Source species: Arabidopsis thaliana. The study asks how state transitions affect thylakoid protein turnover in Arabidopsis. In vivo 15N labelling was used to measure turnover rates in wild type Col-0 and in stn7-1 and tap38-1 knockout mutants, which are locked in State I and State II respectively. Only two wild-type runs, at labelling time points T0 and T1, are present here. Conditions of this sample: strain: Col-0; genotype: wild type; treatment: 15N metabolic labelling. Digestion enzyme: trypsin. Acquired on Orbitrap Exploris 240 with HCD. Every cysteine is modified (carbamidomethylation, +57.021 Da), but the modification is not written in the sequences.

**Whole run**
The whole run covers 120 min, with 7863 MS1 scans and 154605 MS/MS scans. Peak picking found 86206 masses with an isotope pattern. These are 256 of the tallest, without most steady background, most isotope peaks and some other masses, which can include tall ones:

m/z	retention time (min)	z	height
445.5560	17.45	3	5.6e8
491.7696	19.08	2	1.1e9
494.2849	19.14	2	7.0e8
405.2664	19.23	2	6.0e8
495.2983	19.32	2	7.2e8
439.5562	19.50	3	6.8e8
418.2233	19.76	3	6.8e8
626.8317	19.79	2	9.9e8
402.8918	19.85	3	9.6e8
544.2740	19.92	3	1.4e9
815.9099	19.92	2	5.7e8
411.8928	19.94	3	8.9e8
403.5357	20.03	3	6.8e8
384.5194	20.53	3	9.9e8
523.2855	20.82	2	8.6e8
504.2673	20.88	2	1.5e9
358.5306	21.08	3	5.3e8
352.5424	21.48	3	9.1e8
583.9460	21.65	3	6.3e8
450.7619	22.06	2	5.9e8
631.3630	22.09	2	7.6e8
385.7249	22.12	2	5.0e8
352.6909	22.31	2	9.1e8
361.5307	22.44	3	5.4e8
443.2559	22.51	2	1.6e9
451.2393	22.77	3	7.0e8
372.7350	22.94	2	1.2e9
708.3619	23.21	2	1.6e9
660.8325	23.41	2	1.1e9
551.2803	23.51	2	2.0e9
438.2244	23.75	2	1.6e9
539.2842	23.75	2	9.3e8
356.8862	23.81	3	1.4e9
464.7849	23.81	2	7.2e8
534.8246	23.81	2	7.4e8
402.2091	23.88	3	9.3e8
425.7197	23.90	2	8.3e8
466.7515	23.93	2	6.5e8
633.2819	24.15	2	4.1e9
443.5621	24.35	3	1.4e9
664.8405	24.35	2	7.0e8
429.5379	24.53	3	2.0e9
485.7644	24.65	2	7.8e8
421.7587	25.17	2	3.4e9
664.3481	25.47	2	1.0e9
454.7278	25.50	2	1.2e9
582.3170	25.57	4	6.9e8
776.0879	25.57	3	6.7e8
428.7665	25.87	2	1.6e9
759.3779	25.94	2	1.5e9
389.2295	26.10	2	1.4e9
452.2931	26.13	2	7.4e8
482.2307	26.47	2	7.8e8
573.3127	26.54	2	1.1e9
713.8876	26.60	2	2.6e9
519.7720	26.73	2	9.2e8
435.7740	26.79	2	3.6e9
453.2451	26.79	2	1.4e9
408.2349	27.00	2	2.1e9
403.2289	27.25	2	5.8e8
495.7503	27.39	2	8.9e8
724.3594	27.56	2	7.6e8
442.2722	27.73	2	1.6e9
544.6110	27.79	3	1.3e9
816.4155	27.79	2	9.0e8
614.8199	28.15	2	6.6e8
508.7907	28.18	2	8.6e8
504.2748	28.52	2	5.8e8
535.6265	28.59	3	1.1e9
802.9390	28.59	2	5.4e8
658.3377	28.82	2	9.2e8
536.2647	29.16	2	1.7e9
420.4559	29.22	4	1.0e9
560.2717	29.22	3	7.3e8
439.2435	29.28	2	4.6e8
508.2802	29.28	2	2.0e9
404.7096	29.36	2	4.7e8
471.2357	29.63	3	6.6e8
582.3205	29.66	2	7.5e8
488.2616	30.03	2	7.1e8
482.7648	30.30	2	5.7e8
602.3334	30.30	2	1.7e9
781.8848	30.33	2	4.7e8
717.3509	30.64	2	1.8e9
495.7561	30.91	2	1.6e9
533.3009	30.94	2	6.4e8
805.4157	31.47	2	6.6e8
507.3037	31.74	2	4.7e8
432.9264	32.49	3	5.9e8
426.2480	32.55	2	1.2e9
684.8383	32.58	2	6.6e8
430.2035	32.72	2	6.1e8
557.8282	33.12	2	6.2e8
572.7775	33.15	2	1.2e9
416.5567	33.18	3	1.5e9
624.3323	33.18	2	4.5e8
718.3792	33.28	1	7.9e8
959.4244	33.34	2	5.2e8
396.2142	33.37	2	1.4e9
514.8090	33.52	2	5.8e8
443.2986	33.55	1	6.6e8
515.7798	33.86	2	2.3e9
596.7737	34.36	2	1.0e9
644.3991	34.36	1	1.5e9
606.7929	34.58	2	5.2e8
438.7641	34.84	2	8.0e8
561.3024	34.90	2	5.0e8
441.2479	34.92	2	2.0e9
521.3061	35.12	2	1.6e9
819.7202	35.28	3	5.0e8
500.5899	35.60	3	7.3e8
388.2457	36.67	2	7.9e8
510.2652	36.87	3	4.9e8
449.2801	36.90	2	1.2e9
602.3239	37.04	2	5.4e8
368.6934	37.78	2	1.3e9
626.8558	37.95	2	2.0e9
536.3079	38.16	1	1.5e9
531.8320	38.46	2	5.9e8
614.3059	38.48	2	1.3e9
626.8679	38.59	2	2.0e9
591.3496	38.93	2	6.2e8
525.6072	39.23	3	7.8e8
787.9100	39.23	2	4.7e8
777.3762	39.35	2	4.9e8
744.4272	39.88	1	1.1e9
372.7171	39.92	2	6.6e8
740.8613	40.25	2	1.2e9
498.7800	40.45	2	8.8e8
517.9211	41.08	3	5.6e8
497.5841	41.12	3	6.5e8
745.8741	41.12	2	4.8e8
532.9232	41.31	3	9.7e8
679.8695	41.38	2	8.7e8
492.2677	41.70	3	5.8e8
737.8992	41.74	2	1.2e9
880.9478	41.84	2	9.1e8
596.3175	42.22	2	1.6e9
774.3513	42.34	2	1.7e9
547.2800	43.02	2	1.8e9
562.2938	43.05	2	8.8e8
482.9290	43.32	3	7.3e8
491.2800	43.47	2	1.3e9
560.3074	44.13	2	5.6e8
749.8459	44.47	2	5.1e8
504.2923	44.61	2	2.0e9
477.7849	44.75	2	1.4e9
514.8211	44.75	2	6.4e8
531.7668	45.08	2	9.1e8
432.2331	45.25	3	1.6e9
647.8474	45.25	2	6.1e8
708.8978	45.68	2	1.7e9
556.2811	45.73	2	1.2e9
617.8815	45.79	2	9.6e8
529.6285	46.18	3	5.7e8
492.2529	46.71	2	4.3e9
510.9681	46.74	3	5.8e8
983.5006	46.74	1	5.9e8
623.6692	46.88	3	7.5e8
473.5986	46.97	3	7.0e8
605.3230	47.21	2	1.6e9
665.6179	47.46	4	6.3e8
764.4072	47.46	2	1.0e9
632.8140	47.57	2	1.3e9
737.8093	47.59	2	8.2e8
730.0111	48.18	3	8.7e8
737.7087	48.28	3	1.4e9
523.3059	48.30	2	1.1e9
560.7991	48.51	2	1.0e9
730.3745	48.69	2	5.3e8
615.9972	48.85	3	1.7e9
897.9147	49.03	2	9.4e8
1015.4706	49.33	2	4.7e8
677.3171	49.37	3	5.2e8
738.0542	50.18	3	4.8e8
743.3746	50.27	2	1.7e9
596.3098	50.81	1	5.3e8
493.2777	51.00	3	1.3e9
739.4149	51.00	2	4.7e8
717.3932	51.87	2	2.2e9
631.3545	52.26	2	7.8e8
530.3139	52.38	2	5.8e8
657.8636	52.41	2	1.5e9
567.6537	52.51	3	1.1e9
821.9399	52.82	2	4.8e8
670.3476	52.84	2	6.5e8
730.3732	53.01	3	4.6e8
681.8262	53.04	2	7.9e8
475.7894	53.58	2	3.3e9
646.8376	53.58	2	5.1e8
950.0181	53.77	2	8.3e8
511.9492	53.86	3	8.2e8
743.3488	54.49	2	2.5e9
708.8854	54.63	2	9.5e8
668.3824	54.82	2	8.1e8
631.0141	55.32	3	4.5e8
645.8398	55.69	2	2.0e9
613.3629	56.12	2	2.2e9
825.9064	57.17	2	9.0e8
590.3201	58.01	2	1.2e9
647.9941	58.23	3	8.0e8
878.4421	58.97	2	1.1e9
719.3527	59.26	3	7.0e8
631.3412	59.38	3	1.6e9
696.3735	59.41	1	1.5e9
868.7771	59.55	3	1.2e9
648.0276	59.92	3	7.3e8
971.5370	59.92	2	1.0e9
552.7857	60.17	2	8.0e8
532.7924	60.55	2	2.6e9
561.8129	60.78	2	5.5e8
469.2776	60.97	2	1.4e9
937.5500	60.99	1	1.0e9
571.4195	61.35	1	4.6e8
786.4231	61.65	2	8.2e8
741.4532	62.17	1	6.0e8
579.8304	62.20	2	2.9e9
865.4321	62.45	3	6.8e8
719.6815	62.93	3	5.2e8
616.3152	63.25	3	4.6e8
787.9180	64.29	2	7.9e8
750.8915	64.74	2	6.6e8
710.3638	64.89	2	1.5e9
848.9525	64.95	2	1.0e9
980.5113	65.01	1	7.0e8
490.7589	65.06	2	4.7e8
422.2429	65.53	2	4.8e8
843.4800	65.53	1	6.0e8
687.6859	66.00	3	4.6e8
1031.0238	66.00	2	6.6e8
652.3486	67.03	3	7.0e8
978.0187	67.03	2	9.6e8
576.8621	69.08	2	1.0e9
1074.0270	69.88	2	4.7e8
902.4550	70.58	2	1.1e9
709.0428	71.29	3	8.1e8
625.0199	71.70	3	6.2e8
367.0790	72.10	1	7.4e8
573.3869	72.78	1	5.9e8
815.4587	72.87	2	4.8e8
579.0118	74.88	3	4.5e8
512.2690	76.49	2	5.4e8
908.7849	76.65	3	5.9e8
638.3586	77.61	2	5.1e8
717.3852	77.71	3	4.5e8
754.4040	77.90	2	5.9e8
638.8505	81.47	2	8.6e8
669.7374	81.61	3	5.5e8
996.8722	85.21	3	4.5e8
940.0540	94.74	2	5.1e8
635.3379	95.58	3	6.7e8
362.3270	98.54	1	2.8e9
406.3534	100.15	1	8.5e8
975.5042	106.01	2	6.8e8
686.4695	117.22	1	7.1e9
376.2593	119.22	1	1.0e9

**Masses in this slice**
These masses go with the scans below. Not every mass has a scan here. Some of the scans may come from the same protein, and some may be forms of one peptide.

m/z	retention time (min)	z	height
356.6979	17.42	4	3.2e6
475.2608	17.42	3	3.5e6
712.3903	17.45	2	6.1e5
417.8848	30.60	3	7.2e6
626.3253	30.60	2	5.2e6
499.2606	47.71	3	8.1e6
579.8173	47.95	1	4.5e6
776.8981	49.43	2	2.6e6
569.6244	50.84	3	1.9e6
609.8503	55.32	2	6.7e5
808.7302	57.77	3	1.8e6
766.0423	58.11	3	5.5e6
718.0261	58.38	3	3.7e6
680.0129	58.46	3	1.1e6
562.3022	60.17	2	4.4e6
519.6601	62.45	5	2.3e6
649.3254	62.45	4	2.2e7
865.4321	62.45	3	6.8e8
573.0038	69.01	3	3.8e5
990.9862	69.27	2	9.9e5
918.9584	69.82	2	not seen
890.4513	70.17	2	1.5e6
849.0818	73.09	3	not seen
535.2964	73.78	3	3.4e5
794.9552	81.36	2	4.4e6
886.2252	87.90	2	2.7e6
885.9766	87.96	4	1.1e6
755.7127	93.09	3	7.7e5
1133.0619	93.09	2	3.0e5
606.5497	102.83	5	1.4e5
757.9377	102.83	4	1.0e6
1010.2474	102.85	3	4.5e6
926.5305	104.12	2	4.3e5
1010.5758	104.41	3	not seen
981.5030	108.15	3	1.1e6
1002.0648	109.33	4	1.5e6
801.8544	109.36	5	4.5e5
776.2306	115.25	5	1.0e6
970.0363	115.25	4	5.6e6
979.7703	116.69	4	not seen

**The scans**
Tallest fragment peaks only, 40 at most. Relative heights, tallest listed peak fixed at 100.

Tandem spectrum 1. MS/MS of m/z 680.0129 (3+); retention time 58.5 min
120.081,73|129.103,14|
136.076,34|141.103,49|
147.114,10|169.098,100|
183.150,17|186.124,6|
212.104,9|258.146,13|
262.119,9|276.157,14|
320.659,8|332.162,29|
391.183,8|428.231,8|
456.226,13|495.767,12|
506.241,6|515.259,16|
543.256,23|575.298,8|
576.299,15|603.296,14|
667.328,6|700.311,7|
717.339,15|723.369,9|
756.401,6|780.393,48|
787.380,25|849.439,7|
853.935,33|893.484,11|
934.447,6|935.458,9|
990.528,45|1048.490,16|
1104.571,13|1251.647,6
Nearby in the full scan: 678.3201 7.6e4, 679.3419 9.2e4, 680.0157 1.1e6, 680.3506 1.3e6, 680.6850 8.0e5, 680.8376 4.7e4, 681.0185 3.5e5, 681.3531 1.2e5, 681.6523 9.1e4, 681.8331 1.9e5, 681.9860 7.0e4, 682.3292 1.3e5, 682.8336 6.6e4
Marked peaks: y1 +K = 147.11; y2 +E = 276.16; y3 +D = 391.18; y5 +GK = 576.30; y6 +F = 723.37; y7 +G = 780.39; y8 +L = 893.48; y9 +P = 990.53; y9^2 = 495.77; y10 +N = 1104.57; y11 +F = 1251.65; y16^2 = 853.94; y17^2 +Y = 935.46; b2 +PA = 169.10; b3 +Y = 332.16; b6 +PGG = 543.26; b8 +PF = 787.38; b9 +F = 934.45; b10 +N = 1048.49; y1-H2O = 129.10; y2-H2O = 258.15; a2 = 141.10; a6 = 515.26; int GK = 186.12; int NP = 212.10; int FN = 262.12; int PGGPF = 456.23; int PFFN = 506.24; int PFFNP = 603.30; imm(F) = 120.08; imm(Y) = 136.08
Putative peptide: PAYPGGPFFNPLGFGKDEK (0.99)

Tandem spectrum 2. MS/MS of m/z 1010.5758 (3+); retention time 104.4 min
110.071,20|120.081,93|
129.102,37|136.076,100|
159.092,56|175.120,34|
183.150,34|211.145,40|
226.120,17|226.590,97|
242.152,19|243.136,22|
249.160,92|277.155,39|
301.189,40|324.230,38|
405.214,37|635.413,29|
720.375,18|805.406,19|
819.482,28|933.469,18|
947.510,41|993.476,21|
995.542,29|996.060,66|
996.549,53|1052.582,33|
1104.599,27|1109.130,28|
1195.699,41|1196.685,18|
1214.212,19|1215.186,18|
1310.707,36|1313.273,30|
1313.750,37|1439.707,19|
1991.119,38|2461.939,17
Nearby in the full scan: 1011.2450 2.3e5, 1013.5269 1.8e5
Marked peaks: y1 +R = 175.12; y7 = 819.48; y10 +FTK = 1195.70; y11 +D = 1310.71; y12^2 +E = 720.38; y16^2 = 947.51; y17 +P = 1991.12; y17^2 = 996.06; y18^2 +L = 1052.58; y19^2 +L = 1109.13; y21^2 +PI = 1214.21; y23^2 +PT = 1313.27; b2 +YI = 277.16; b3 +Q = 405.21; a2 = 249.16; int PI-CO = 183.15; int PI = 211.15; int QP = 226.12; int IQ = 242.15; int LE = 243.14; int PIL = 324.23; int PTPILL = 635.41; imm(F) = 120.08; imm(Y) = 136.08
Putative peptide: YIQPTPILLPIN(+0.98)ILEDFTKPLSLSFR (0.85)

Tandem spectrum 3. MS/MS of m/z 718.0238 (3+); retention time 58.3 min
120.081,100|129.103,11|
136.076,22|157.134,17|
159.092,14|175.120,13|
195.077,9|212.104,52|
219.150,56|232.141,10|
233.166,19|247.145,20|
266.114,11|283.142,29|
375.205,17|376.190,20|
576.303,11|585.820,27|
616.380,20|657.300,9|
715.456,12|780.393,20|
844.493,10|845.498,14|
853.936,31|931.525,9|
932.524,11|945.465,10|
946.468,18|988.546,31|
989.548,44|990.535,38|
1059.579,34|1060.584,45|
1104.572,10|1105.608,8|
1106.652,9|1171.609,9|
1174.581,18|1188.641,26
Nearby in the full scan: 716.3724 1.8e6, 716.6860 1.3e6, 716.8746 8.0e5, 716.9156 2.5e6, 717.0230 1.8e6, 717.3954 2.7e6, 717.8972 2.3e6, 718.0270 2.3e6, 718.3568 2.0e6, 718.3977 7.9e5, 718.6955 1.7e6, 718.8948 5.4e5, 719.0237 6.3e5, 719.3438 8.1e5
Against scan 1, the neutral mass is about 114.03 Da heavier. The peaks in common include scan 1's y5, y7, y9, y10 and y16^2. Shifted by that mass: that scan's b6 to 657.30 (b7 here).
Marked peaks: y5 = 576.30; y7 +GF = 780.39; y9 +PL = 990.54; y10 +N = 1104.57; y16^2 = 853.94; b2 +NP = 212.10; b3 +A = 283.14; b7 = 657.30; y1-H2O = 129.10; b2-NH3 = 195.08; b3-NH3 = 266.11; int LGFG = 375.21; imm(F) = 120.08; imm(Y) = 136.08
Putative peptide: NPAYPGGPFFNPLGFGKDEK (0.90)

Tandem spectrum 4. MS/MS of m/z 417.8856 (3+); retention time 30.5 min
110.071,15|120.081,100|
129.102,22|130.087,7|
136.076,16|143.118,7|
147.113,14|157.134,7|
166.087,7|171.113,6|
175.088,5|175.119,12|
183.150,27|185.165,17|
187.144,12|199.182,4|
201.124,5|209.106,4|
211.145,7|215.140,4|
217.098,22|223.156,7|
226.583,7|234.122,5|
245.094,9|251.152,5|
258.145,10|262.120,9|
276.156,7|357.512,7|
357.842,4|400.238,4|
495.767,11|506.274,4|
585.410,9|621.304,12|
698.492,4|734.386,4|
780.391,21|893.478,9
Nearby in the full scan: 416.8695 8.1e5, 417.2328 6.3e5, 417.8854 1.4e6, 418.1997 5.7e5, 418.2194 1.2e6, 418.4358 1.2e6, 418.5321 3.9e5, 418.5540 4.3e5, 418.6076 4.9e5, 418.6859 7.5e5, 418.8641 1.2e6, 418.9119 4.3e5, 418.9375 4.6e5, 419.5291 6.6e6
Relative to scan 1, this peptide measures about 786.38 Da lighter. Recurring here: scan 1's y1, y2, y7, y8 and y9^2.
Marked peaks: y1 +K = 147.11; y2 +E = 276.16; y7 = 780.39; y8 +L = 893.48; y9^2 +P = 495.77; b2 +FN = 262.12; y1-H2O = 129.10; y1-NH3 = 130.09; y2-H2O = 258.15; b2-NH3 = 245.09; a2 = 234.12; int LG-CO = 143.12; int LG = 171.11; int PL-CO = 183.15; int PL = 211.15; imm(F) = 120.08
Putative peptide: FNPLGFGKDEK (0.99)

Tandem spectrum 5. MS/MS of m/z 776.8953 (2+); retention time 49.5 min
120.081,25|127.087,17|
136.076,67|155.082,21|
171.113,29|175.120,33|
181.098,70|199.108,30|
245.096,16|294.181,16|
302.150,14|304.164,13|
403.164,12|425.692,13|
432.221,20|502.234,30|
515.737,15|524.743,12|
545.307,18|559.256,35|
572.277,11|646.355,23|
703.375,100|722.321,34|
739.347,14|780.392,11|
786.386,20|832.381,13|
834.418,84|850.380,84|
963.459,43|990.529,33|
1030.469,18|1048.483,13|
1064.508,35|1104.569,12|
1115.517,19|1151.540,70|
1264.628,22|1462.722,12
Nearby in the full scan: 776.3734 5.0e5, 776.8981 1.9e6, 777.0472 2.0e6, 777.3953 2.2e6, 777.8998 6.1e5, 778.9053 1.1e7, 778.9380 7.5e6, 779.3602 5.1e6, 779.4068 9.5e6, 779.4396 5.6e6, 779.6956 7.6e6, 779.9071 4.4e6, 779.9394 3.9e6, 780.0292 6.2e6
Compared with scan 1, this peptide measures about 485.24 Da lighter. Shared peaks include scan 1's y7, y9 and y10.
Marked peaks: y7 = 780.39; y9 +PL = 990.53; y10 +N = 1104.57; b2 +GP = 155.08; b3 +F = 302.15; a2 = 127.09; imm(F) = 120.08
Putative peptide: GPFFNPLGFGKDEK (0.80)

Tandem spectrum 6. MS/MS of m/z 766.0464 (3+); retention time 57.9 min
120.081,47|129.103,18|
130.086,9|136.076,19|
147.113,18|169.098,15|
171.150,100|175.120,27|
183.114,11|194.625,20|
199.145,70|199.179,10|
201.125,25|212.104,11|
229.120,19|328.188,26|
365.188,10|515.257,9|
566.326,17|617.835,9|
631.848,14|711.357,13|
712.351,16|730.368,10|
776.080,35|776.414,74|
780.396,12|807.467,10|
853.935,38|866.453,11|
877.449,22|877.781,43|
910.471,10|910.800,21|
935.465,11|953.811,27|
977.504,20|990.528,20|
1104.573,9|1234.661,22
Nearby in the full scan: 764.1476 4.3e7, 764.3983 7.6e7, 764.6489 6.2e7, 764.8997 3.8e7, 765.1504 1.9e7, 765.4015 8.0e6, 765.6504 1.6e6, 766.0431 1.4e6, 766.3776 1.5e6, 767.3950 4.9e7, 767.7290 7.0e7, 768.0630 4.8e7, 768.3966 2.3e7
Against scan 3, the neutral mass is about 144.07 Da heavier. The peaks in common include scan 3's y7, y9, y10 and y16^2.
Marked peaks: y1 +K = 147.11; y7 = 780.40; y9 +PL = 990.53; y10 +N = 1104.57; y16^2 = 853.94; y17^2 +Y = 935.47; y1-H2O = 129.10; y1-NH3 = 130.09; imm(F) = 120.08; imm(Y) = 136.08
Putative peptide: SGNPAYPGGPFFNPLGFGKDEK (0.90)

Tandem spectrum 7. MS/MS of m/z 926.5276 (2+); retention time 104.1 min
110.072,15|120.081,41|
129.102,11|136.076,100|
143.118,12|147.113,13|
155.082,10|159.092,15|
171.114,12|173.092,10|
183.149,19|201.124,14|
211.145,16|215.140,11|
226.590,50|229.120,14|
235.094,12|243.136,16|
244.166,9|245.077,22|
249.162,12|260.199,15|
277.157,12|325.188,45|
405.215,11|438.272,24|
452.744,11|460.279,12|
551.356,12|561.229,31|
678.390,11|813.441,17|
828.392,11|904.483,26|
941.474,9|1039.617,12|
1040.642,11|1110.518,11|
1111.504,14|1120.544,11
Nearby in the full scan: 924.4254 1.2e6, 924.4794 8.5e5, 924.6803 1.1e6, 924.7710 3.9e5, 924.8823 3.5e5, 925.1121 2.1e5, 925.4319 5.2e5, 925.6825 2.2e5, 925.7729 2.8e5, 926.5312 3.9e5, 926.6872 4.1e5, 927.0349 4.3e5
Marked peaks: -
Putative peptide: none found

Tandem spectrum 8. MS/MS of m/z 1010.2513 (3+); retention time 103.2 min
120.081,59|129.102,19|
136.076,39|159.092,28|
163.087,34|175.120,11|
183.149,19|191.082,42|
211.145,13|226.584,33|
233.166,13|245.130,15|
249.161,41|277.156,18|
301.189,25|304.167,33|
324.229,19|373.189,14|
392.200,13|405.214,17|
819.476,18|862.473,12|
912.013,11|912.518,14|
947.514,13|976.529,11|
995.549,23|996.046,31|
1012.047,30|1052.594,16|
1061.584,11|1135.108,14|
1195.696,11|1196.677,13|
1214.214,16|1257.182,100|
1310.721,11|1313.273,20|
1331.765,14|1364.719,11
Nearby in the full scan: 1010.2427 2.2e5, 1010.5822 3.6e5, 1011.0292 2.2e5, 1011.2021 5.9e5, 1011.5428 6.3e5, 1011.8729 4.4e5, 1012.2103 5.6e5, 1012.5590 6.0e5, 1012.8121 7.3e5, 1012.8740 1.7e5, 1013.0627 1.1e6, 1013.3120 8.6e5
Compared with scan 2, this peptide measures about 0.97 Da lighter. Shared peaks include scan 2's b2, b3, y1, y7, y10 and y11.
Marked peaks: y1 +R = 175.12; y7 = 819.48; y10 +FTK = 1195.70; y11 +D = 1310.72; y17^2 = 995.55; b2 +YI = 277.16; b3 +Q = 405.21; y3-NH3 = 392.20; a2 = 249.16; int PIL = 324.23; imm(F) = 120.08; imm(Y) = 136.08; y17^2 13C = 996.05
Putative peptide: YIQPTPILLPINILEDFTKPLSLSFR (0.90)

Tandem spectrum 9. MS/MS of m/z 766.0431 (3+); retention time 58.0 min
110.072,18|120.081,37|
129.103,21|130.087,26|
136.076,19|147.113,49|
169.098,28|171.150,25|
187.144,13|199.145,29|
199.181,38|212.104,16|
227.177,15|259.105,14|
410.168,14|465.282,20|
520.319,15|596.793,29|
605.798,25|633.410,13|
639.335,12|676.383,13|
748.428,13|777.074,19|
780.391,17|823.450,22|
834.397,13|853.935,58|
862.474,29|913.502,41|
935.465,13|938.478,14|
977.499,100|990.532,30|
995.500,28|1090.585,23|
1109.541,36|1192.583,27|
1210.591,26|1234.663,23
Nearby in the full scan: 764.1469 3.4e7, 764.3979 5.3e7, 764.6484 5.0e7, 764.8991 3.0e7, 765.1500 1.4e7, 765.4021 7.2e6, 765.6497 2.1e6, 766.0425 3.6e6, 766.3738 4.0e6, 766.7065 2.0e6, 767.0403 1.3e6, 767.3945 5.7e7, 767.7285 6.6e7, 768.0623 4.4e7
Same precursor as scan 6 and at about the same time. Shared peaks include scan 6's y1, y7, y9, y16^2 and y17^2.
Marked peaks: y1 +K = 147.11; y7 = 780.39; y9 +PL = 990.53; y16^2 = 853.94; y17^2 +Y = 935.47; b3 +SGN = 259.11; y1-H2O = 129.10; y1-NH3 = 130.09; b5-NH3 = 410.17; int PGG = 212.10; imm(F) = 120.08; imm(Y) = 136.08
Putative peptide: SGNPAYPGGPFFNPLGFGKDEK (0.90)

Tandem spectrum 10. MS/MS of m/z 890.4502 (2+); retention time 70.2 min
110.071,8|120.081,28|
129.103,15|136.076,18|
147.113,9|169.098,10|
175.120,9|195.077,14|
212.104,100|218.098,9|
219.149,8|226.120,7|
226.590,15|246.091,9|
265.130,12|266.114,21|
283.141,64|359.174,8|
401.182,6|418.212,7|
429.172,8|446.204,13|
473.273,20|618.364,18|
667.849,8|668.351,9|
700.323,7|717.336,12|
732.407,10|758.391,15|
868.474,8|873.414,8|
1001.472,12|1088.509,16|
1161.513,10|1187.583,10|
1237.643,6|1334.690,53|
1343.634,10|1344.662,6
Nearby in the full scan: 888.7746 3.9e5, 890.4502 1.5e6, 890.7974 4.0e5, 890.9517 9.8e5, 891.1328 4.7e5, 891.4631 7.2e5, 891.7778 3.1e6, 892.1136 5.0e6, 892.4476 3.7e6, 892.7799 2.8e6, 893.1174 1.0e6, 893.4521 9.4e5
Against scan 3, the neutral mass is about 372.16 Da lighter. Recurring here: that scan's b2 and b3. Moved by the same mass, divided by the ion's charge: scan 3's y9 to 618.36 (y6 here), y10 to 732.41 (y7 here), y16^2 to 667.85 (y13^2 here).
Marked peaks: y1 +K = 147.11; y6 = 618.36; y7 +N = 732.41; y12 = 1237.64; y13 +P = 1334.69; y13^2 = 667.85; b2 +NP = 212.10; b3 +A = 283.14; b4 +Y = 446.20; y1-H2O = 129.10; b2-NH3 = 195.08; b3-H2O = 265.13; b3-NH3 = 266.11; a4 = 418.21; int PA = 169.10; int FNP = 359.17; imm(F) = 120.08; imm(Y) = 136.08; y13^2 13C = 668.35
Putative peptide: NPAYPGGPFFNPLGFGK (0.90)

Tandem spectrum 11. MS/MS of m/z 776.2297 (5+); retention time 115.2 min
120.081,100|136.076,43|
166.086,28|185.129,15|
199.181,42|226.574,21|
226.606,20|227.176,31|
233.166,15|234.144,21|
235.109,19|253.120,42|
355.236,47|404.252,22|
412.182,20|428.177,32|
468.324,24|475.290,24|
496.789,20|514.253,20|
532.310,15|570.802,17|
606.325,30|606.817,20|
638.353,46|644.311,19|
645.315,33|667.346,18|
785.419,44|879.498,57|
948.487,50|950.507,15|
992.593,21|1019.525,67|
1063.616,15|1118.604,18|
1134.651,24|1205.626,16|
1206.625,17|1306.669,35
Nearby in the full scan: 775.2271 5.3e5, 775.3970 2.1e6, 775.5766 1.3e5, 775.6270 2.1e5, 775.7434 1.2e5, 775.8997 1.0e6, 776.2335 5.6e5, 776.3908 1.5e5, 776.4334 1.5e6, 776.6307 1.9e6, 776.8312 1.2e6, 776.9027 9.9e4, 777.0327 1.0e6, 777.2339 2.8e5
Marked peaks: y2 +SK = 234.14; y4 +GL = 404.25; y5 +A = 475.29; y6 +Y = 638.35; y7 +F = 785.42; y8 +Y = 948.49; y9 +A = 1019.53; y10 +V = 1118.60; y11 +S = 1205.63; y12 +T = 1306.67; b2 +II = 227.18; b3 +Q = 355.24; b4 +L = 468.32; b8 = 879.50; b9 +L = 992.59; b10 +A = 1063.62; b11 +A = 1134.65; a2 = 199.18; int LA = 185.13; int AY = 235.11; int PQGE = 412.18; int PTND = 428.18; imm(F) = 120.08; imm(Y) = 136.08; y11 13C = 1206.63
Putative peptide: IIQLPQGELAAPTNDINTTVALALLTSVAYFYAGLSK (0.90)

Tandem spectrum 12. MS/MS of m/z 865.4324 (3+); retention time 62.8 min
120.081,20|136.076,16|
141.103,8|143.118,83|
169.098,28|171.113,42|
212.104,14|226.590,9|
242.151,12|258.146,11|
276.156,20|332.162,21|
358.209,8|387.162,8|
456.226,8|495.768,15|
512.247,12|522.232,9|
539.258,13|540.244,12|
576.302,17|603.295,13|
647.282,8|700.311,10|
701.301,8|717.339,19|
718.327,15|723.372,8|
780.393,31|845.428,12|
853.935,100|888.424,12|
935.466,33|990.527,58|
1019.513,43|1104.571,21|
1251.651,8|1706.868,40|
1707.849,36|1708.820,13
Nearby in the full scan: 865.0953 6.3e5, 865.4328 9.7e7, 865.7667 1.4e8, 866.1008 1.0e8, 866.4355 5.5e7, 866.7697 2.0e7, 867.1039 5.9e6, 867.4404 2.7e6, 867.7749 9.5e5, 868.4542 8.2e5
Relative to scan 6, the neutral mass is about 298.16 Da heavier. Recurring here: scan 6's y7, y9, y10, y16^2 and y17^2.
Marked peaks: y2 +EK = 276.16; y5 +GKD = 576.30; y6 +F = 723.37; y7 +G = 780.39; y9 +PL = 990.53; y9^2 = 495.77; y10 +N = 1104.57; y11 +F = 1251.65; y16 = 1706.87; y16^2 = 853.94; y17^2 +Y = 935.47; y19^2 +PA = 1019.51; b2 +GL = 171.11; b3 +A = 242.15; b10 = 888.42; y2-H2O = 258.15; y16-NH3^2 = 845.43; b7-H2O = 539.26; b7-NH3 = 540.24; a2 = 143.12; int PA-CO = 141.10; int PA = 169.10; int NP = 212.10; int PAY = 332.16; int PGGPF = 456.23; int PFFNP = 603.30; imm(F) = 120.08; imm(Y) = 136.08
Putative peptide: GLAGSGNPAYPGGPFFNPLGFGKDEK (0.90)

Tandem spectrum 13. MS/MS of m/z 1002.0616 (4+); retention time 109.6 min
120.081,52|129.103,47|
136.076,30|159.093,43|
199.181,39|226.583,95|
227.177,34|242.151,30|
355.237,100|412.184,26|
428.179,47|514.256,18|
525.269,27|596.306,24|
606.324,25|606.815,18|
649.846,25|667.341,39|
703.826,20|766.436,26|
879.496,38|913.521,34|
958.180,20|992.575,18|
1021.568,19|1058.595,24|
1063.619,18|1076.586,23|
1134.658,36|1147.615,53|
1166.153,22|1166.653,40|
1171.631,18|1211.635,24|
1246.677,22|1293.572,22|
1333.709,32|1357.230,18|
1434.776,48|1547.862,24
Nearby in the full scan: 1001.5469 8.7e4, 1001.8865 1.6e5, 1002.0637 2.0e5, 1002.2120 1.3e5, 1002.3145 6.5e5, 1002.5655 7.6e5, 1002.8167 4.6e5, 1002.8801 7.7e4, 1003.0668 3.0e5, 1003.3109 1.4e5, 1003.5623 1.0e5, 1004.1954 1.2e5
Against scan 11, the neutral mass is about 128.11 Da heavier. The peaks in common include that scan's b2, b3, b8, b9, b10 and b11. Shifted by that mass: scan 11's y7 to 913.52 (y8 here), y8 to 1076.59 (y9 here), y9 to 1147.62 (y10 here), y11 to 1333.71 (y12 here), y12 to 1434.78 (y13 here).
Marked peaks: y7 = 766.44; y8 +F = 913.52; y9 +Y = 1076.59; y10 +A = 1147.62; y11 +V = 1246.68; y12 +S = 1333.71; y13 +T = 1434.78; y14 +L = 1547.86; y20^2 = 1058.60; y22^2 +NT = 1166.15; b2 +II = 227.18; b3 +Q = 355.24; b8 = 879.50; b9 +L = 992.58; b10 +A = 1063.62; b11 +A = 1134.66; y1-H2O = 129.10; a2 = 199.18; int IQ = 242.15; int PQGE = 412.18; int PTND = 428.18; int PQGEL = 525.27; int PQGELA = 596.31; imm(F) = 120.08; imm(Y) = 136.08; y22^2 13C = 1166.65
Putative peptide: IIQLPQGELAAPTNDINTTVALALLTSVAYFYAGLSKK (0.90)

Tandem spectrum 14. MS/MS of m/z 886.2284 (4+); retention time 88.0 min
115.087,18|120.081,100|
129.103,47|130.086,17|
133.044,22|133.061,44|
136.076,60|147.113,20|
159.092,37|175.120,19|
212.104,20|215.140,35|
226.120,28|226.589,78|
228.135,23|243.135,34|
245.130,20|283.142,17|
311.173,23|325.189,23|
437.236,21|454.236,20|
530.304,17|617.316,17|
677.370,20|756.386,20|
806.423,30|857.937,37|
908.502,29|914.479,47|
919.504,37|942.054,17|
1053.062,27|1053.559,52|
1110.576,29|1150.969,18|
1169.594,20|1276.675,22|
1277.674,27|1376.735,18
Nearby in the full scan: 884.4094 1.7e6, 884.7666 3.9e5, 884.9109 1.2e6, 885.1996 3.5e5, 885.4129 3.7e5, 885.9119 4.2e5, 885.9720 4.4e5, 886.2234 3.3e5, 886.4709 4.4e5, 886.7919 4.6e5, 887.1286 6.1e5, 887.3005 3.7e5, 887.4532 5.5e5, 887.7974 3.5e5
Marked peaks: y1 +R = 175.12; y6 = 530.30; y7 +F = 677.37; y8 +E = 806.42; y9 +L = 919.50; y13 = 1277.67; b15^2 = 857.94; b16^2 +L = 914.48; int GIG = 228.14; int PPIE = 437.24; imm(F) = 120.08
Putative peptide: ASDLDKEERPEILAFLPPIEGTTVLEFGAGIGR selected as M+1 (0.90)

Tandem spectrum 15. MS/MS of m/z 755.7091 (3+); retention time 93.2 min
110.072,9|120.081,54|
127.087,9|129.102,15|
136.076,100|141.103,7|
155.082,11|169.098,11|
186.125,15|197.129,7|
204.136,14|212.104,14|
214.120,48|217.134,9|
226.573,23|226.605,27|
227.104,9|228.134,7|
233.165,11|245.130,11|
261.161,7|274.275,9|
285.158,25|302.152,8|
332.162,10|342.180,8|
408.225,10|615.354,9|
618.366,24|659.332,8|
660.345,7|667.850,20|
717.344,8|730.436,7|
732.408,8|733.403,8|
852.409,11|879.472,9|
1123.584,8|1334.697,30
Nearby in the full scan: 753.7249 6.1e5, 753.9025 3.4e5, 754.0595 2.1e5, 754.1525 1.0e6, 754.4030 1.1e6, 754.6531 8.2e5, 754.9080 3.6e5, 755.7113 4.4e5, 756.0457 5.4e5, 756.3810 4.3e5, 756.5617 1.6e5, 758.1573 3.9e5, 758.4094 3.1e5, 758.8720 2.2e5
Compared with scan 10, the neutral mass is about 485.22 Da heavier. The peaks in common include scan 10's y6, y7, y13 and y13^2.
Marked peaks: y2 +GK = 204.14; y4 +GF = 408.23; y5^2 +L = 261.16; y6 +P = 618.37; y7 +N = 732.41; y8 +F = 879.47; y10 +PF = 1123.58; y13 +PGG = 1334.70; y13^2 = 667.85; b2 +(+43.01)-GL = 214.12; b3 +A = 285.16; b4 +G = 342.18; y1-H2O = 129.10; y13-NH3^2 = 659.33; a2 = 186.13; int PG-CO = 127.09; int PA-CO = 141.10; int PG = 155.08; int PA = 169.10; int NP = 212.10; int PF-CO = 217.13; int PF = 245.13; int GPF = 302.15; int PAY = 332.16; imm(F) = 120.08; imm(Y) = 136.08
Putative peptide: (+43.01)-GLAGSGNPAYPGGPFFNPLGFGK (0.90)

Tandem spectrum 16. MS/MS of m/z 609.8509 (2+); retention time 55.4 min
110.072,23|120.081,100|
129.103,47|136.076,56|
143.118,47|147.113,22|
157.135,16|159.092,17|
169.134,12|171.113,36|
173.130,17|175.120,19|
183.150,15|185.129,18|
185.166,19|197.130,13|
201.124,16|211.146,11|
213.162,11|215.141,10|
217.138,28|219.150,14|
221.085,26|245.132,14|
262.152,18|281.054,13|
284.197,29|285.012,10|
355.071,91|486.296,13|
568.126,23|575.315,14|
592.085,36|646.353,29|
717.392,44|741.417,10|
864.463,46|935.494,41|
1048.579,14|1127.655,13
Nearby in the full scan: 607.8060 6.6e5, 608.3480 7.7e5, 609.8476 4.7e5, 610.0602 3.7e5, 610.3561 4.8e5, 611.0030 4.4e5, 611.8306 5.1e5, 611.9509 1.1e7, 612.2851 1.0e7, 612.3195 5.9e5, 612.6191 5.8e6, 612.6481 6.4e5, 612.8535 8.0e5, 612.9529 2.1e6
Marked peaks: y1 +R = 175.12; y2 +S = 262.15; y5 +ALE = 575.32; y6 +A = 646.35; y7 +A = 717.39; y8 +F = 864.46; y9 +A = 935.49; y10 +L = 1048.58; b2 +AV = 171.11; b3 +L = 284.20; a2 = 143.12; int LA-CO = 157.14; int LA = 185.13; int VL-CO = 185.17; int VL = 213.16; imm(F) = 120.08
Putative peptide: AVLAFAAALESR (0.99)

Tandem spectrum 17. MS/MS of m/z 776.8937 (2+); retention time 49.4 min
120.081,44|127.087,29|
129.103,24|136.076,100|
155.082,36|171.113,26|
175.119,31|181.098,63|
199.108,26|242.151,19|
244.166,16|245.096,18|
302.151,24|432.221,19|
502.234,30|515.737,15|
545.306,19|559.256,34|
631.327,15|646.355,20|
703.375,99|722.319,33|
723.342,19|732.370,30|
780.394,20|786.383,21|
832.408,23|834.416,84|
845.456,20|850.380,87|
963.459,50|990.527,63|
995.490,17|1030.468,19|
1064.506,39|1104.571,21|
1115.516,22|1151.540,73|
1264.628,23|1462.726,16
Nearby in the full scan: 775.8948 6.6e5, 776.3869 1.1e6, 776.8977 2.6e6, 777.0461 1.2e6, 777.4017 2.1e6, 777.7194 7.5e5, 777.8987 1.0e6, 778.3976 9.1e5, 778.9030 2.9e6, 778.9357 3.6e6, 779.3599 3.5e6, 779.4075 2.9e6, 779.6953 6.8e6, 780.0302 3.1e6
Compared with scan 1, this peptide measures about 485.24 Da lighter. Shared peaks include scan 1's y7, y9 and y10.
Marked peaks: y7 = 780.39; y9 +PL = 990.53; y10 +N = 1104.57; b2 +GP = 155.08; b3 +F = 302.15; y1-H2O = 129.10; a2 = 127.09; imm(F) = 120.08
Putative peptide: GPFFNPLGFGKDEK (0.85)

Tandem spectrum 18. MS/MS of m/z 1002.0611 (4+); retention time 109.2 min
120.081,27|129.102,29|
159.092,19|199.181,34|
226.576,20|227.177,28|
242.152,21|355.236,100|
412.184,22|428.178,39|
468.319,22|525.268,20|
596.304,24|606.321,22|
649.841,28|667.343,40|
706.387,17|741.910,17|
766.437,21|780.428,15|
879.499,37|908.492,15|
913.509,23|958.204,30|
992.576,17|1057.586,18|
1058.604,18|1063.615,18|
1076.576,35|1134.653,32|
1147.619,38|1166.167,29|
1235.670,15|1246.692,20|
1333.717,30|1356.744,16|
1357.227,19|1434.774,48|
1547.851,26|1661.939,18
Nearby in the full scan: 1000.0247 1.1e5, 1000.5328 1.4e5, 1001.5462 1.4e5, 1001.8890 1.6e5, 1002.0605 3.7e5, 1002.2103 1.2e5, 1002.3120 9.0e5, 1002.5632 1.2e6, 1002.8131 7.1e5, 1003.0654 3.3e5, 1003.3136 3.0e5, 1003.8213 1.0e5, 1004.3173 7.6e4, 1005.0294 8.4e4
Same precursor as scan 13 and at about the same time. The peaks in common include that scan's y9, y10, y11, y12, y13, y14, y20^2 and y22^2.
Marked peaks: y7 = 766.44; y8 +F = 913.51; y9 +Y = 1076.58; y10 +A = 1147.62; y11 +V = 1246.69; y12 +S = 1333.72; y13 +T = 1434.77; y14 +L = 1547.85; y20^2 = 1058.60; y22^2 +NT = 1166.17; b2 +II = 227.18; b3 +Q = 355.24; b4 +L = 468.32; b8 = 879.50; b9 +L = 992.58; b10 +A = 1063.62; b11 +A = 1134.65; y1-H2O = 129.10; a2 = 199.18; int IQ = 242.15; int PQGE = 412.18; int PTND = 428.18; int PQGEL = 525.27; int PQGELA = 596.30; imm(F) = 120.08
Putative peptide: IIQLPQGELAAPTNDINTTVALALLTSVAYFYAGLSKK (0.90)

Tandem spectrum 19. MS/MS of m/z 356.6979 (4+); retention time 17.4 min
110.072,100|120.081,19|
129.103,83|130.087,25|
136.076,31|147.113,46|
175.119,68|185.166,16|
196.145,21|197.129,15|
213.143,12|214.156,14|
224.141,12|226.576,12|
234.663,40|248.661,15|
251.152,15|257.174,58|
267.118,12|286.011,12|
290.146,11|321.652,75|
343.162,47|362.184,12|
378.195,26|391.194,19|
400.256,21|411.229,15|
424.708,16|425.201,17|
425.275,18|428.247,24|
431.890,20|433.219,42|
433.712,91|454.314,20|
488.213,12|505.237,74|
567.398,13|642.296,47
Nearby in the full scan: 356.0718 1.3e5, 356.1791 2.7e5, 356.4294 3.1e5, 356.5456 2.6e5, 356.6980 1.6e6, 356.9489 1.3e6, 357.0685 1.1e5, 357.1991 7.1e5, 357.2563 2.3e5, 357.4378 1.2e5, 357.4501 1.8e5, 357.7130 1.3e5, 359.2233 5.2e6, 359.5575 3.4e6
Marked peaks: y1 +R = 175.12; y2 +D = 290.15; y3 +T = 391.19; y4 +N = 505.24; y5 +H = 642.30; y5^2 = 321.65; y6^2 +L = 378.20; b4 = 428.25; y4-NH3 = 488.21; y7-H2O^2 = 433.22; y7-NH3^2 = 433.71; b4-NH3 = 411.23; a4 = 400.26; int LH = 251.15; imm(H) = 110.07
Putative peptide: IKDAIQLHNTDR (0.99)

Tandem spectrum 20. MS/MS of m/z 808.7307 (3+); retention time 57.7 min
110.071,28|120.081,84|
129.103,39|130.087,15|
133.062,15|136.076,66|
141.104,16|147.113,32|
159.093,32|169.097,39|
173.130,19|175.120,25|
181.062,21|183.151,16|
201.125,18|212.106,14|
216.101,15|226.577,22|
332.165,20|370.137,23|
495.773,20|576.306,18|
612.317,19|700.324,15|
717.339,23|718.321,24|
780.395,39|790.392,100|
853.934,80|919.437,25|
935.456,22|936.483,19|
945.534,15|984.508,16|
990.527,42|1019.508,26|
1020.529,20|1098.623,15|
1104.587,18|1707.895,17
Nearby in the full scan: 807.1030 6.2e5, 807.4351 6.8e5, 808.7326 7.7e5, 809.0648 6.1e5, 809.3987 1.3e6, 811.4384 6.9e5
Against scan 6, this peptide measures about 128.05 Da heavier. The peaks in common include that scan's y1, y7, y9, y10, y16^2 and y17^2.
Marked peaks: y1 +K = 147.11; y5 = 576.31; y7 +GF = 780.40; y9 +PL = 990.53; y9^2 = 495.77; y10 +N = 1104.59; y16^2 = 853.93; y17^2 +Y = 935.46; y19^2 +PA = 1019.51; b3 +AGS = 216.10; b8 = 718.32; y1-H2O = 129.10; y1-NH3 = 130.09; b5-NH3 = 370.14; int PA-CO = 141.10; int PA = 169.10; int NP = 212.11; int PAY = 332.17; imm(F) = 120.08; imm(Y) = 136.08
Putative peptide: AGSGNPAYPGGPFFNPLGFGKDEK (0.90)

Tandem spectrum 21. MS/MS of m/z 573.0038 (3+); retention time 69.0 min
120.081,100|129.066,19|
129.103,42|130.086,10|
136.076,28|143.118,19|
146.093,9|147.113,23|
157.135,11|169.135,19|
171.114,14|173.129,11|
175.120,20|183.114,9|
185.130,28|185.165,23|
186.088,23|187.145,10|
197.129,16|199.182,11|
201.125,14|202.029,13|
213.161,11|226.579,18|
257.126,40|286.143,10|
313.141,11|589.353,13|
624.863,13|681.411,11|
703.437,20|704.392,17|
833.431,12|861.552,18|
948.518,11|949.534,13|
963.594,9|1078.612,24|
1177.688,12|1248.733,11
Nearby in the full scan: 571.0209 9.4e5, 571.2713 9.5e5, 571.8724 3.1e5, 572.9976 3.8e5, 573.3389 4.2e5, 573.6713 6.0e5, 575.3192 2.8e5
Marked peaks: y1 +K = 147.11; y6 = 703.44; y8 +FI = 963.59; y9 +D = 1078.61; y10 +V = 1177.69; y10^2 = 589.35; y11 +A = 1248.73; y11^2 = 624.86; y12^2 +I = 681.41; b2 +AG = 129.07; b3 +Q = 257.13; y1-H2O = 129.10; y1-NH3 = 130.09; int AV-CO = 143.12; int IA-CO = 157.14; int AV = 171.11; int IA = 185.13; int VI-CO = 185.17; int GQ = 186.09; int VI = 213.16; int AVD = 286.14; imm(F) = 120.08
Putative peptide: AGQVIAVDFIESVIKK (0.99)

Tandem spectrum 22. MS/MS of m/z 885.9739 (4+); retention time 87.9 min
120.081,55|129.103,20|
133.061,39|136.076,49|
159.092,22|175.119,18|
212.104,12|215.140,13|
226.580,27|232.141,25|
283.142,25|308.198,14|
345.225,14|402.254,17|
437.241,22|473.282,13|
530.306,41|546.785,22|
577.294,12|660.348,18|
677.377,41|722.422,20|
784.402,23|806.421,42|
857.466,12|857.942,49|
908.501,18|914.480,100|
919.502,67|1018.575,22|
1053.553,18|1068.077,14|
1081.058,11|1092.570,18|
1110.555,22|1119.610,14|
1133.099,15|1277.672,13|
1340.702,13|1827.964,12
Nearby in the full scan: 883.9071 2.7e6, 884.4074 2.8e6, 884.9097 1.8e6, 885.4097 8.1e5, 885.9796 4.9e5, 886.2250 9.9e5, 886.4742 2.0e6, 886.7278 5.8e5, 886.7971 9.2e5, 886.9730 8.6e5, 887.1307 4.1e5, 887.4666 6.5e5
Marked peaks: y1 +R = 175.12; y2 +G = 232.14; y3 +I = 345.23; y5 +AG = 473.28; y6 +G = 530.31; y7 +F = 677.38; y8 +E = 806.42; y9 +L = 919.50; y10 +V = 1018.58; y11 +T = 1119.61; y13 +GT = 1277.67; y17^2 = 857.47; b14^2 = 784.40; b15^2 +F = 857.94; b16 +L = 1827.96; b16^2 = 914.48; b19^2 +PPI = 1068.08; y7-NH3 = 660.35; int LPP = 308.20; int PPIE = 437.24; imm(F) = 120.08
Putative peptide: ASDLDKEERPEILAFLPPIEGTTVLEFGAGIGR (0.90)

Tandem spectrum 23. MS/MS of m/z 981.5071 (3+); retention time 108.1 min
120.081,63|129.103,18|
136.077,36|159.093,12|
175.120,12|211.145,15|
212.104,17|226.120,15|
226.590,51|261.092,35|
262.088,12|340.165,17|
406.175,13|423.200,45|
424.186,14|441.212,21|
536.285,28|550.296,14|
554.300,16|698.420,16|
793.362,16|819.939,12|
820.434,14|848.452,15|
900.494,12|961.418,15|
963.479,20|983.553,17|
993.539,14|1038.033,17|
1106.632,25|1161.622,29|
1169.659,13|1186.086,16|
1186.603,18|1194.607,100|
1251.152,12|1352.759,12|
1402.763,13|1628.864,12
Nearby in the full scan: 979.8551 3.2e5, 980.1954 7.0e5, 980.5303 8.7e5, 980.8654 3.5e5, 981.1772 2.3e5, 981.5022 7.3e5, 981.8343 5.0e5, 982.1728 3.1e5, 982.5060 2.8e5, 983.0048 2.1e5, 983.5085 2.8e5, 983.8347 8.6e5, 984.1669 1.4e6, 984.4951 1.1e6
Marked peaks: y8 = 993.54; y9 +L = 1106.63; y11 +FV = 1352.76; y13 +FE = 1628.86; y17^2 = 1038.03; y20^2 +PTD = 1194.61; y21^2 +I = 1251.15; b2 +NP = 212.10; b3 +Q = 340.17; b4 +T = 441.21; b5 +I = 554.30; y1-H2O = 129.10; y20-NH3^2 = 1186.09; b4-H2O = 423.20; b4-NH3 = 424.19; b5-H2O = 536.29; int IP = 211.15; int PQ = 226.12; imm(F) = 120.08
Putative peptide: NPQTIPTDGQNFFEFVLEFIRDVSK selected as M+1 (0.90)

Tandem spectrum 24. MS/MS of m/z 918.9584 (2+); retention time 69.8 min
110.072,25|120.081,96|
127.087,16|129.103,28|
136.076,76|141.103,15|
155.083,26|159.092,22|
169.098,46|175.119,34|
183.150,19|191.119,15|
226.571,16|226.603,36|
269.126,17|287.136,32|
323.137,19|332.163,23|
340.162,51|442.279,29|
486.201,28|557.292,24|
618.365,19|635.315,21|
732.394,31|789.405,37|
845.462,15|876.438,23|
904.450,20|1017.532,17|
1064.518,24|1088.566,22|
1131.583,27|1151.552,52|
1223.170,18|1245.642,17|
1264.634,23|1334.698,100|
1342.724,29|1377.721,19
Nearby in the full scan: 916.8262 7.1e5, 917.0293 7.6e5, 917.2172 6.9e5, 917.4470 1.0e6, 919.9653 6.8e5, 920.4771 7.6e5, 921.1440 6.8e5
Compared with scan 10, the neutral mass is about 57.02 Da heavier. Shared peaks include that scan's y6 and y13. Moved by the same mass: scan 10's b2 to 269.13 (b3 here), b3 to 340.16 (b4 here).
Marked peaks: y6 = 618.37; y13 = 1334.70; b3 +GNP = 269.13; b4 +A = 340.16; y1-H2O = 129.10; b4-NH3 = 323.14; b5-NH3 = 486.20; int PAY = 332.16; imm(F) = 120.08; imm(Y) = 136.08
Putative peptide: GNPAYPGGPFFNPLGFGK (0.80)

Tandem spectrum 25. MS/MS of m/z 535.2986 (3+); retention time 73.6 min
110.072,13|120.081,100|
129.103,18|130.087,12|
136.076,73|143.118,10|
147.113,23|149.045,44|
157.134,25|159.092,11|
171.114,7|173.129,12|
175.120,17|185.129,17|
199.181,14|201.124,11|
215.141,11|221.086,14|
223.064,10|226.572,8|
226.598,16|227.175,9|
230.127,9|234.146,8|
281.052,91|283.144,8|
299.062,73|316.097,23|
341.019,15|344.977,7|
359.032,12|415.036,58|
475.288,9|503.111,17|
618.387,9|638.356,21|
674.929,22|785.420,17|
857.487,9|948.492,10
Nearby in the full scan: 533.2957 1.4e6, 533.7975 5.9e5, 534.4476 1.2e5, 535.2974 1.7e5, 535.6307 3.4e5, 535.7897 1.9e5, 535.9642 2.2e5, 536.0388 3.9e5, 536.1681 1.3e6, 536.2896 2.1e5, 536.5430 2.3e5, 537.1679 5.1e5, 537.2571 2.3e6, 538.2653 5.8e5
Marked peaks: y1 +K = 147.11; y2 +S = 234.15; y5 +AGL = 475.29; y6 +Y = 638.36; y7 +F = 785.42; y8 +Y = 948.49; b2 +AL = 185.13; y1-H2O = 129.10; y1-NH3 = 130.09; a2 = 157.13; imm(F) = 120.08; imm(Y) = 136.08
Putative peptide: ALLTSVAYFYAGLSK (0.50); else ALLTSVAYFYAGISK (0.50)
The I/L forms fit the peaks equally well.

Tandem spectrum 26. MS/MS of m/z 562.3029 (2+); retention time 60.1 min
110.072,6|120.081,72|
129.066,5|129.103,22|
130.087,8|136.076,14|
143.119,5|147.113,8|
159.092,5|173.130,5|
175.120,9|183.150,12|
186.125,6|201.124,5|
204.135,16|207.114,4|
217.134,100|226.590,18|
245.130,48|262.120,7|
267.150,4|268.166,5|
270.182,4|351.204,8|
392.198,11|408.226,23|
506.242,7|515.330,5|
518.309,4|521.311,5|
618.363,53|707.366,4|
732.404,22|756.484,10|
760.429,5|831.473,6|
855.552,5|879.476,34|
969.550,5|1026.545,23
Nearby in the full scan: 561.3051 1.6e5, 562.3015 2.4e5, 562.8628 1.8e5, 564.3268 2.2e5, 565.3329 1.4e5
Against scan 10, this peptide measures about 656.29 Da lighter. Shared peaks include scan 10's y1, y6 and y7.
Marked peaks: y1 +K = 147.11; y2 +G = 204.14; y3 +F = 351.20; y4 +G = 408.23; y5 +L = 521.31; y6 +P = 618.36; y7 +N = 732.40; y8 +F = 879.48; y9 +F = 1026.55; b2 +PF = 245.13; b3 +F = 392.20; b4 +N = 506.24; y1-H2O = 129.10; y1-NH3 = 130.09; y2-H2O = 186.13; a2 = 217.13; int FN = 262.12; int PLG = 268.17; imm(F) = 120.08
Putative peptide: PFFNPLGFGK (0.99)

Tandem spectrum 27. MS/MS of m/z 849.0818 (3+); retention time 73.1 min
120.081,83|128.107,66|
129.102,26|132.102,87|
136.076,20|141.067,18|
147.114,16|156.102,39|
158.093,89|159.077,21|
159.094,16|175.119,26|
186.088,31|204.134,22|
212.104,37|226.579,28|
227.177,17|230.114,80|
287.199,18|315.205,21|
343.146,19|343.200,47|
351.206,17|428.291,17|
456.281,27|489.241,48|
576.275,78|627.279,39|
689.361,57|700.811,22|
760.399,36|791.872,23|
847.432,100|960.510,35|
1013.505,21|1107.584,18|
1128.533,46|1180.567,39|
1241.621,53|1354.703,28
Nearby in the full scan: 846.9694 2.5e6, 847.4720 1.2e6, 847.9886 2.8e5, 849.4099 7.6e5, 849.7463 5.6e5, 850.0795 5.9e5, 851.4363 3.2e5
Marked peaks: y1 +R = 175.12; y5 = 489.24; y6 +S = 576.28; y7 +L = 689.36; y8 +A = 760.40; y9 +S = 847.43; y10 +L = 960.51; y11 +F = 1107.58; y22^2 = 1180.57; b2 +NA = 186.09; a2 = 158.09; int PN = 212.10; int PNM = 343.15; imm(F) = 120.08
Putative peptide: NAPNMVDIHSTEEFLSALSGAGER (0.90)
Apparently also in the isolation window: TGALLLDGNTLNYFGK [z=2] - y1 = 147.11; b2 = 159.08; y2 = 204.13; b3 = 230.11; b4 = 343.20; y3 = 351.21; b5 = 456.28; y9 = 1013.51; y10 = 1128.53; y11 = 1241.62; y12 = 1354.70

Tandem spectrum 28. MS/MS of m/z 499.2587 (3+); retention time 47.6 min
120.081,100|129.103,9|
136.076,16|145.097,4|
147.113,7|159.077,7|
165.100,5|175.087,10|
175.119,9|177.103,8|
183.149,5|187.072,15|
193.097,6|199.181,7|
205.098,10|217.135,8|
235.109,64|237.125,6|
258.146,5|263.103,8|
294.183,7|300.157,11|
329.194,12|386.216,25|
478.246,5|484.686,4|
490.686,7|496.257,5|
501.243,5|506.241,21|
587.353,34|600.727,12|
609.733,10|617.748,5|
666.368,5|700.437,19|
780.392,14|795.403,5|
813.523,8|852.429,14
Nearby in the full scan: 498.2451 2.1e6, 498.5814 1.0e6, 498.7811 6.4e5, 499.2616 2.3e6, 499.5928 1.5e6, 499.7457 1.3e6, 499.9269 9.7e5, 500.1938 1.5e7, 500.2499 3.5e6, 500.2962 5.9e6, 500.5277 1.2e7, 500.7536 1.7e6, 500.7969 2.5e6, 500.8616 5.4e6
Marked peaks: y1 +K = 147.11; y7 = 780.39; b4 = 506.24; y1-H2O = 129.10; y2-H2O = 258.15; a2 = 217.14; a4 = 478.25; imm(F) = 120.08
Putative peptide: PFFNPLGFGKDEK (0.50)

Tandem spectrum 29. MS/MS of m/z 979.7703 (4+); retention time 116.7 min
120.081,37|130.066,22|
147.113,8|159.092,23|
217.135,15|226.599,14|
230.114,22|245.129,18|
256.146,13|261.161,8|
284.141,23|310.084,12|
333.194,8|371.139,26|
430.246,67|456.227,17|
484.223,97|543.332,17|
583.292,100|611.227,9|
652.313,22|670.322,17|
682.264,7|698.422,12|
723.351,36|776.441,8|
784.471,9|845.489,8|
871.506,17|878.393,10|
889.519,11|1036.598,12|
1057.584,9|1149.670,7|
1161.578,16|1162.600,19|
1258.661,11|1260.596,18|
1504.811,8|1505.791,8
Marked peaks: y1 +K = 147.11; y2 +W = 333.19; y3 +P = 430.25; y4 +L = 543.33; y7 +GAL = 784.47; y8 +S = 871.51; y9 +W = 1057.58; y11 +SN = 1258.66; y13 +FV = 1504.81; b2 +TQ = 230.11; b8 = 878.39; b11 +PWV = 1260.60; imm(F) = 120.08; imm(W) = 159.09
Putative peptide: TQIGEEYGPWVPFIGTLFLFIFVSNWSGALLPWK selected as M+3 (0.90)

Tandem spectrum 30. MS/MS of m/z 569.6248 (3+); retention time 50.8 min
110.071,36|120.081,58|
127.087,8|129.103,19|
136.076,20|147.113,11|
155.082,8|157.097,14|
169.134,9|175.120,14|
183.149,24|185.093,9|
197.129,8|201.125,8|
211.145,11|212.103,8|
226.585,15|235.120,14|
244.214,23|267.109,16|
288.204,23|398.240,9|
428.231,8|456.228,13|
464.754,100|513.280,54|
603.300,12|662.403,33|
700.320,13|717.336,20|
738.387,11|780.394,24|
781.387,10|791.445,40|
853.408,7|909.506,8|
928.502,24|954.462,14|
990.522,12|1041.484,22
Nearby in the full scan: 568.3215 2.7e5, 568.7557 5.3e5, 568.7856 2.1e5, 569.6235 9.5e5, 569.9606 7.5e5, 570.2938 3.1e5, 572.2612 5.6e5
Against scan 17, the neutral mass is about 154.08 Da heavier. The peaks in common include scan 17's y7 and y9. Shifted by that mass: that scan's b3 to 456.23 (b5 here).
Marked peaks: y1 +K = 147.11; y7 = 780.39; y9 +PL = 990.52; b2 +PG = 155.08; b3 +G = 212.10; b5 +PF = 456.23; b6 +F = 603.30; b7 +N = 717.34; y1-H2O = 129.10; b7-NH3 = 700.32; a2 = 127.09; a5 = 428.23; imm(F) = 120.08
Putative peptide: PGGPFFNPLGFGKDEK (0.90)

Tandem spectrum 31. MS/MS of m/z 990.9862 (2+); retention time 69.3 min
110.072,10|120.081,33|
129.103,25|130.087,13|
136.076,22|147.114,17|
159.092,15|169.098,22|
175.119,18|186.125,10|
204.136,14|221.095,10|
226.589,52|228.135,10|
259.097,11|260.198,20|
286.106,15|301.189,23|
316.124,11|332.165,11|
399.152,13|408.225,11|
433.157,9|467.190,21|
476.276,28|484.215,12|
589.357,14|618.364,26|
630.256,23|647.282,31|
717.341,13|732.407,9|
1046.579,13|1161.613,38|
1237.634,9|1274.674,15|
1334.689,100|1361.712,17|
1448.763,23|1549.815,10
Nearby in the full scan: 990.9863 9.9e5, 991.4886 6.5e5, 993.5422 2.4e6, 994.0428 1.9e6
Relative to scan 10, the neutral mass is about 201.07 Da heavier. Recurring here: that scan's y1, y6, y7, y12 and y13. Shifted by that mass: that scan's b3 to 484.22 (b6 here), b4 to 647.28 (b7 here).
Marked peaks: y1 +K = 147.11; y2 +G = 204.14; y4 +GF = 408.23; y6 +PL = 618.36; y7 +N = 732.41; y12 = 1237.63; y13 +P = 1334.69; b4 = 316.12; b6 +PA = 484.22; b7 +Y = 647.28; y1-H2O = 129.10; y1-NH3 = 130.09; y2-H2O = 186.13; b6-NH3 = 467.19; b7-NH3 = 630.26; int PA = 169.10; imm(F) = 120.08; imm(Y) = 136.08
Putative peptide: GSGNPAYPGGPFFNPLGFGK (0.90)

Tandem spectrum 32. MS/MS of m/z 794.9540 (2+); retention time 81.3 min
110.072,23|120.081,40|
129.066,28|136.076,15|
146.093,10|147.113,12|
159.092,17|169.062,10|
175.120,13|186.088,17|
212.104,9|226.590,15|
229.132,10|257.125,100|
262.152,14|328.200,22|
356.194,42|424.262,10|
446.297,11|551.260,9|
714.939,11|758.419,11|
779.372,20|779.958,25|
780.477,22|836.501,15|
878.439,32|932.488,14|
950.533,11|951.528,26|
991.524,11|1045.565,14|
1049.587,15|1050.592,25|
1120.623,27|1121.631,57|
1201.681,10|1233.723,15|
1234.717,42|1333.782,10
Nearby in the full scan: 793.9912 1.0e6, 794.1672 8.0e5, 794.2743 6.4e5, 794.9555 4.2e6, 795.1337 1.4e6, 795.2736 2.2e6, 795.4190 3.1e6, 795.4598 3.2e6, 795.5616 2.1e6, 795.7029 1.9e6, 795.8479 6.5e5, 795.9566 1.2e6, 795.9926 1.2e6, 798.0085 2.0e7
Relative to scan 21, this peptide measures about 128.10 Da lighter. Shared peaks include that scan's b2, b3 and y1. Shifted by that mass: scan 21's y9 to 950.53 (y8 here), y10 to 1049.59 (y9 here), y11 to 1120.62 (y10 here).
Marked peaks: y1 +K = 147.11; y4 +SVI = 446.30; y8 = 950.53; y9 +V = 1049.59; y10 +A = 1120.62; y11 +I = 1233.72; b2 +AG = 129.07; b3 +Q = 257.13; b4 +V = 356.19; a3 = 229.13; a4 = 328.20; imm(F) = 120.08
Putative peptide: AGQVIAVDFIESVIK (0.99)

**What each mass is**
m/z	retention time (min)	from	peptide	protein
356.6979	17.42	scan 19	IKDAIQLHNTDR	ACHT2 (A0A178USJ2)
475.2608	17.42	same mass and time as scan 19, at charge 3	IKDAIQLHNTDR	ACHT2 (A0A178USJ2)
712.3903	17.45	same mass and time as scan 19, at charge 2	IKDAIQLHNTDR	ACHT2 (A0A178USJ2)
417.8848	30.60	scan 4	FNPLGFGKDEK	LHCA3
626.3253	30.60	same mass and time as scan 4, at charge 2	FNPLGFGKDEK	LHCA3
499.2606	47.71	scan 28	PFFNPLGFGKDEK (only a guess)	LHCA3, if the peptide is right
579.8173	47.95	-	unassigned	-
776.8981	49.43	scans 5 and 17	GPFFNPLGFGKDEK	LHCA3
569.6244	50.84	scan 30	PGGPFFNPLGFGKDEK	LHCA3
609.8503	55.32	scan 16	AVLAFAAALESR	Radical SAM superfamily protein (F4IVY6)
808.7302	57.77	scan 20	AGSGNPAYPGGPFFNPLGFGKDEK	LHCA3
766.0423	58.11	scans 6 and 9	SGNPAYPGGPFFNPLGFGKDEK	LHCA3
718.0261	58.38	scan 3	NPAYPGGPFFNPLGFGKDEK	LHCA3
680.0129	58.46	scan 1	PAYPGGPFFNPLGFGKDEK	LHCA3
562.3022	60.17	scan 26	PFFNPLGFGK	LHCA3
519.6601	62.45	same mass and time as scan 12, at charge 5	GLAGSGNPAYPGGPFFNPLGFGKDEK	LHCA3
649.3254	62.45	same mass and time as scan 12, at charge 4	GLAGSGNPAYPGGPFFNPLGFGKDEK	LHCA3
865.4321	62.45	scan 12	GLAGSGNPAYPGGPFFNPLGFGKDEK	LHCA3
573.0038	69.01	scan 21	AGQVIAVDFIESVIKK	NMT3
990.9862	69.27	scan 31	GSGNPAYPGGPFFNPLGFGK	LHCA3
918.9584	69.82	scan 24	GNPAYPGGPFFNPLGFGK (uncertain)	LHCA3, if the peptide is right
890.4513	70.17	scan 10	NPAYPGGPFFNPLGFGK	LHCA3
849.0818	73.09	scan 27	NAPNMVDIHSTEEFLSALSGAGER	ACHT2 (A0A178USJ2)
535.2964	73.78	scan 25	ALLTSVAYFYAGLSK (I or L uncertain)	atpI
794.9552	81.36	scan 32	AGQVIAVDFIESVIK	NMT3
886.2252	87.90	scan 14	ASDLDKEERPEILAFLPPIEGTTVLEFGAGIGR selected as M+1	NMT3
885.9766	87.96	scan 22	ASDLDKEERPEILAFLPPIEGTTVLEFGAGIGR	NMT3
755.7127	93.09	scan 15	(+43.01)-GLAGSGNPAYPGGPFFNPLGFGK	LHCA3
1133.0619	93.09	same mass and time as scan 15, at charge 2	(+43.01)-GLAGSGNPAYPGGPFFNPLGFGK	LHCA3
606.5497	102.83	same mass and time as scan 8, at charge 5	YIQPTPILLPINILEDFTKPLSLSFR	atpI
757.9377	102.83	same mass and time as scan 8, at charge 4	YIQPTPILLPINILEDFTKPLSLSFR	atpI
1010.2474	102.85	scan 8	YIQPTPILLPINILEDFTKPLSLSFR	atpI
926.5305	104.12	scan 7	unassigned	-
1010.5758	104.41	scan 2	YIQPTPILLPIN(+0.98)ILEDFTKPLSLSFR	atpI
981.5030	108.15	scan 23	NPQTIPTDGQNFFEFVLEFIRDVSK selected as M+1	atpI
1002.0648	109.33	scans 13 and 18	IIQLPQGELAAPTNDINTTVALALLTSVAYFYAGLSKK	atpI
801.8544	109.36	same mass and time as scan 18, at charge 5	IIQLPQGELAAPTNDINTTVALALLTSVAYFYAGLSKK	atpI
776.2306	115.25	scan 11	IIQLPQGELAAPTNDINTTVALALLTSVAYFYAGLSK	atpI
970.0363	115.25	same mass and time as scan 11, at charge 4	IIQLPQGELAAPTNDINTTVALALLTSVAYFYAGLSK	atpI
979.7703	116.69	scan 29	TQIGEEYGPWVPFIGTLFLFIFVSNWSGALLPWK selected as M+3	atpI

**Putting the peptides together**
- Scans 1, 3, 4, 6, 9, 10, 12, 15, 17, 20, 26, 30 and 31: 12 peptides of Photosystem I chlorophyll a/b-binding protein 3-1, chloroplastic (LHCA3, Q9SY97). These scans cover residues 191-216 of its 273 residues. Scans 5, 24 and 28 may belong here too.
- Scans 2, 8, 11, 13, 18, 23, 25 and 29: 6 peptides of ATP synthase subunit a, chloroplastic (atpI, P56758). These scans cover residues 62-158 and 166-191 of its 249 residues.
- Scans 14, 21, 22 and 32: 3 peptides of Phosphoethanolamine N-methyltransferase 3 (NMT3, Q9C6B9). These scans cover residues 33-65 and 74-89 of its 490 residues.
- Scans 19 and 27: 2 peptides of ACHT2 (AXX17_At4g34050, A0A178USJ2). These scans cover residues 101-124 and 203-214 of its 235 residues.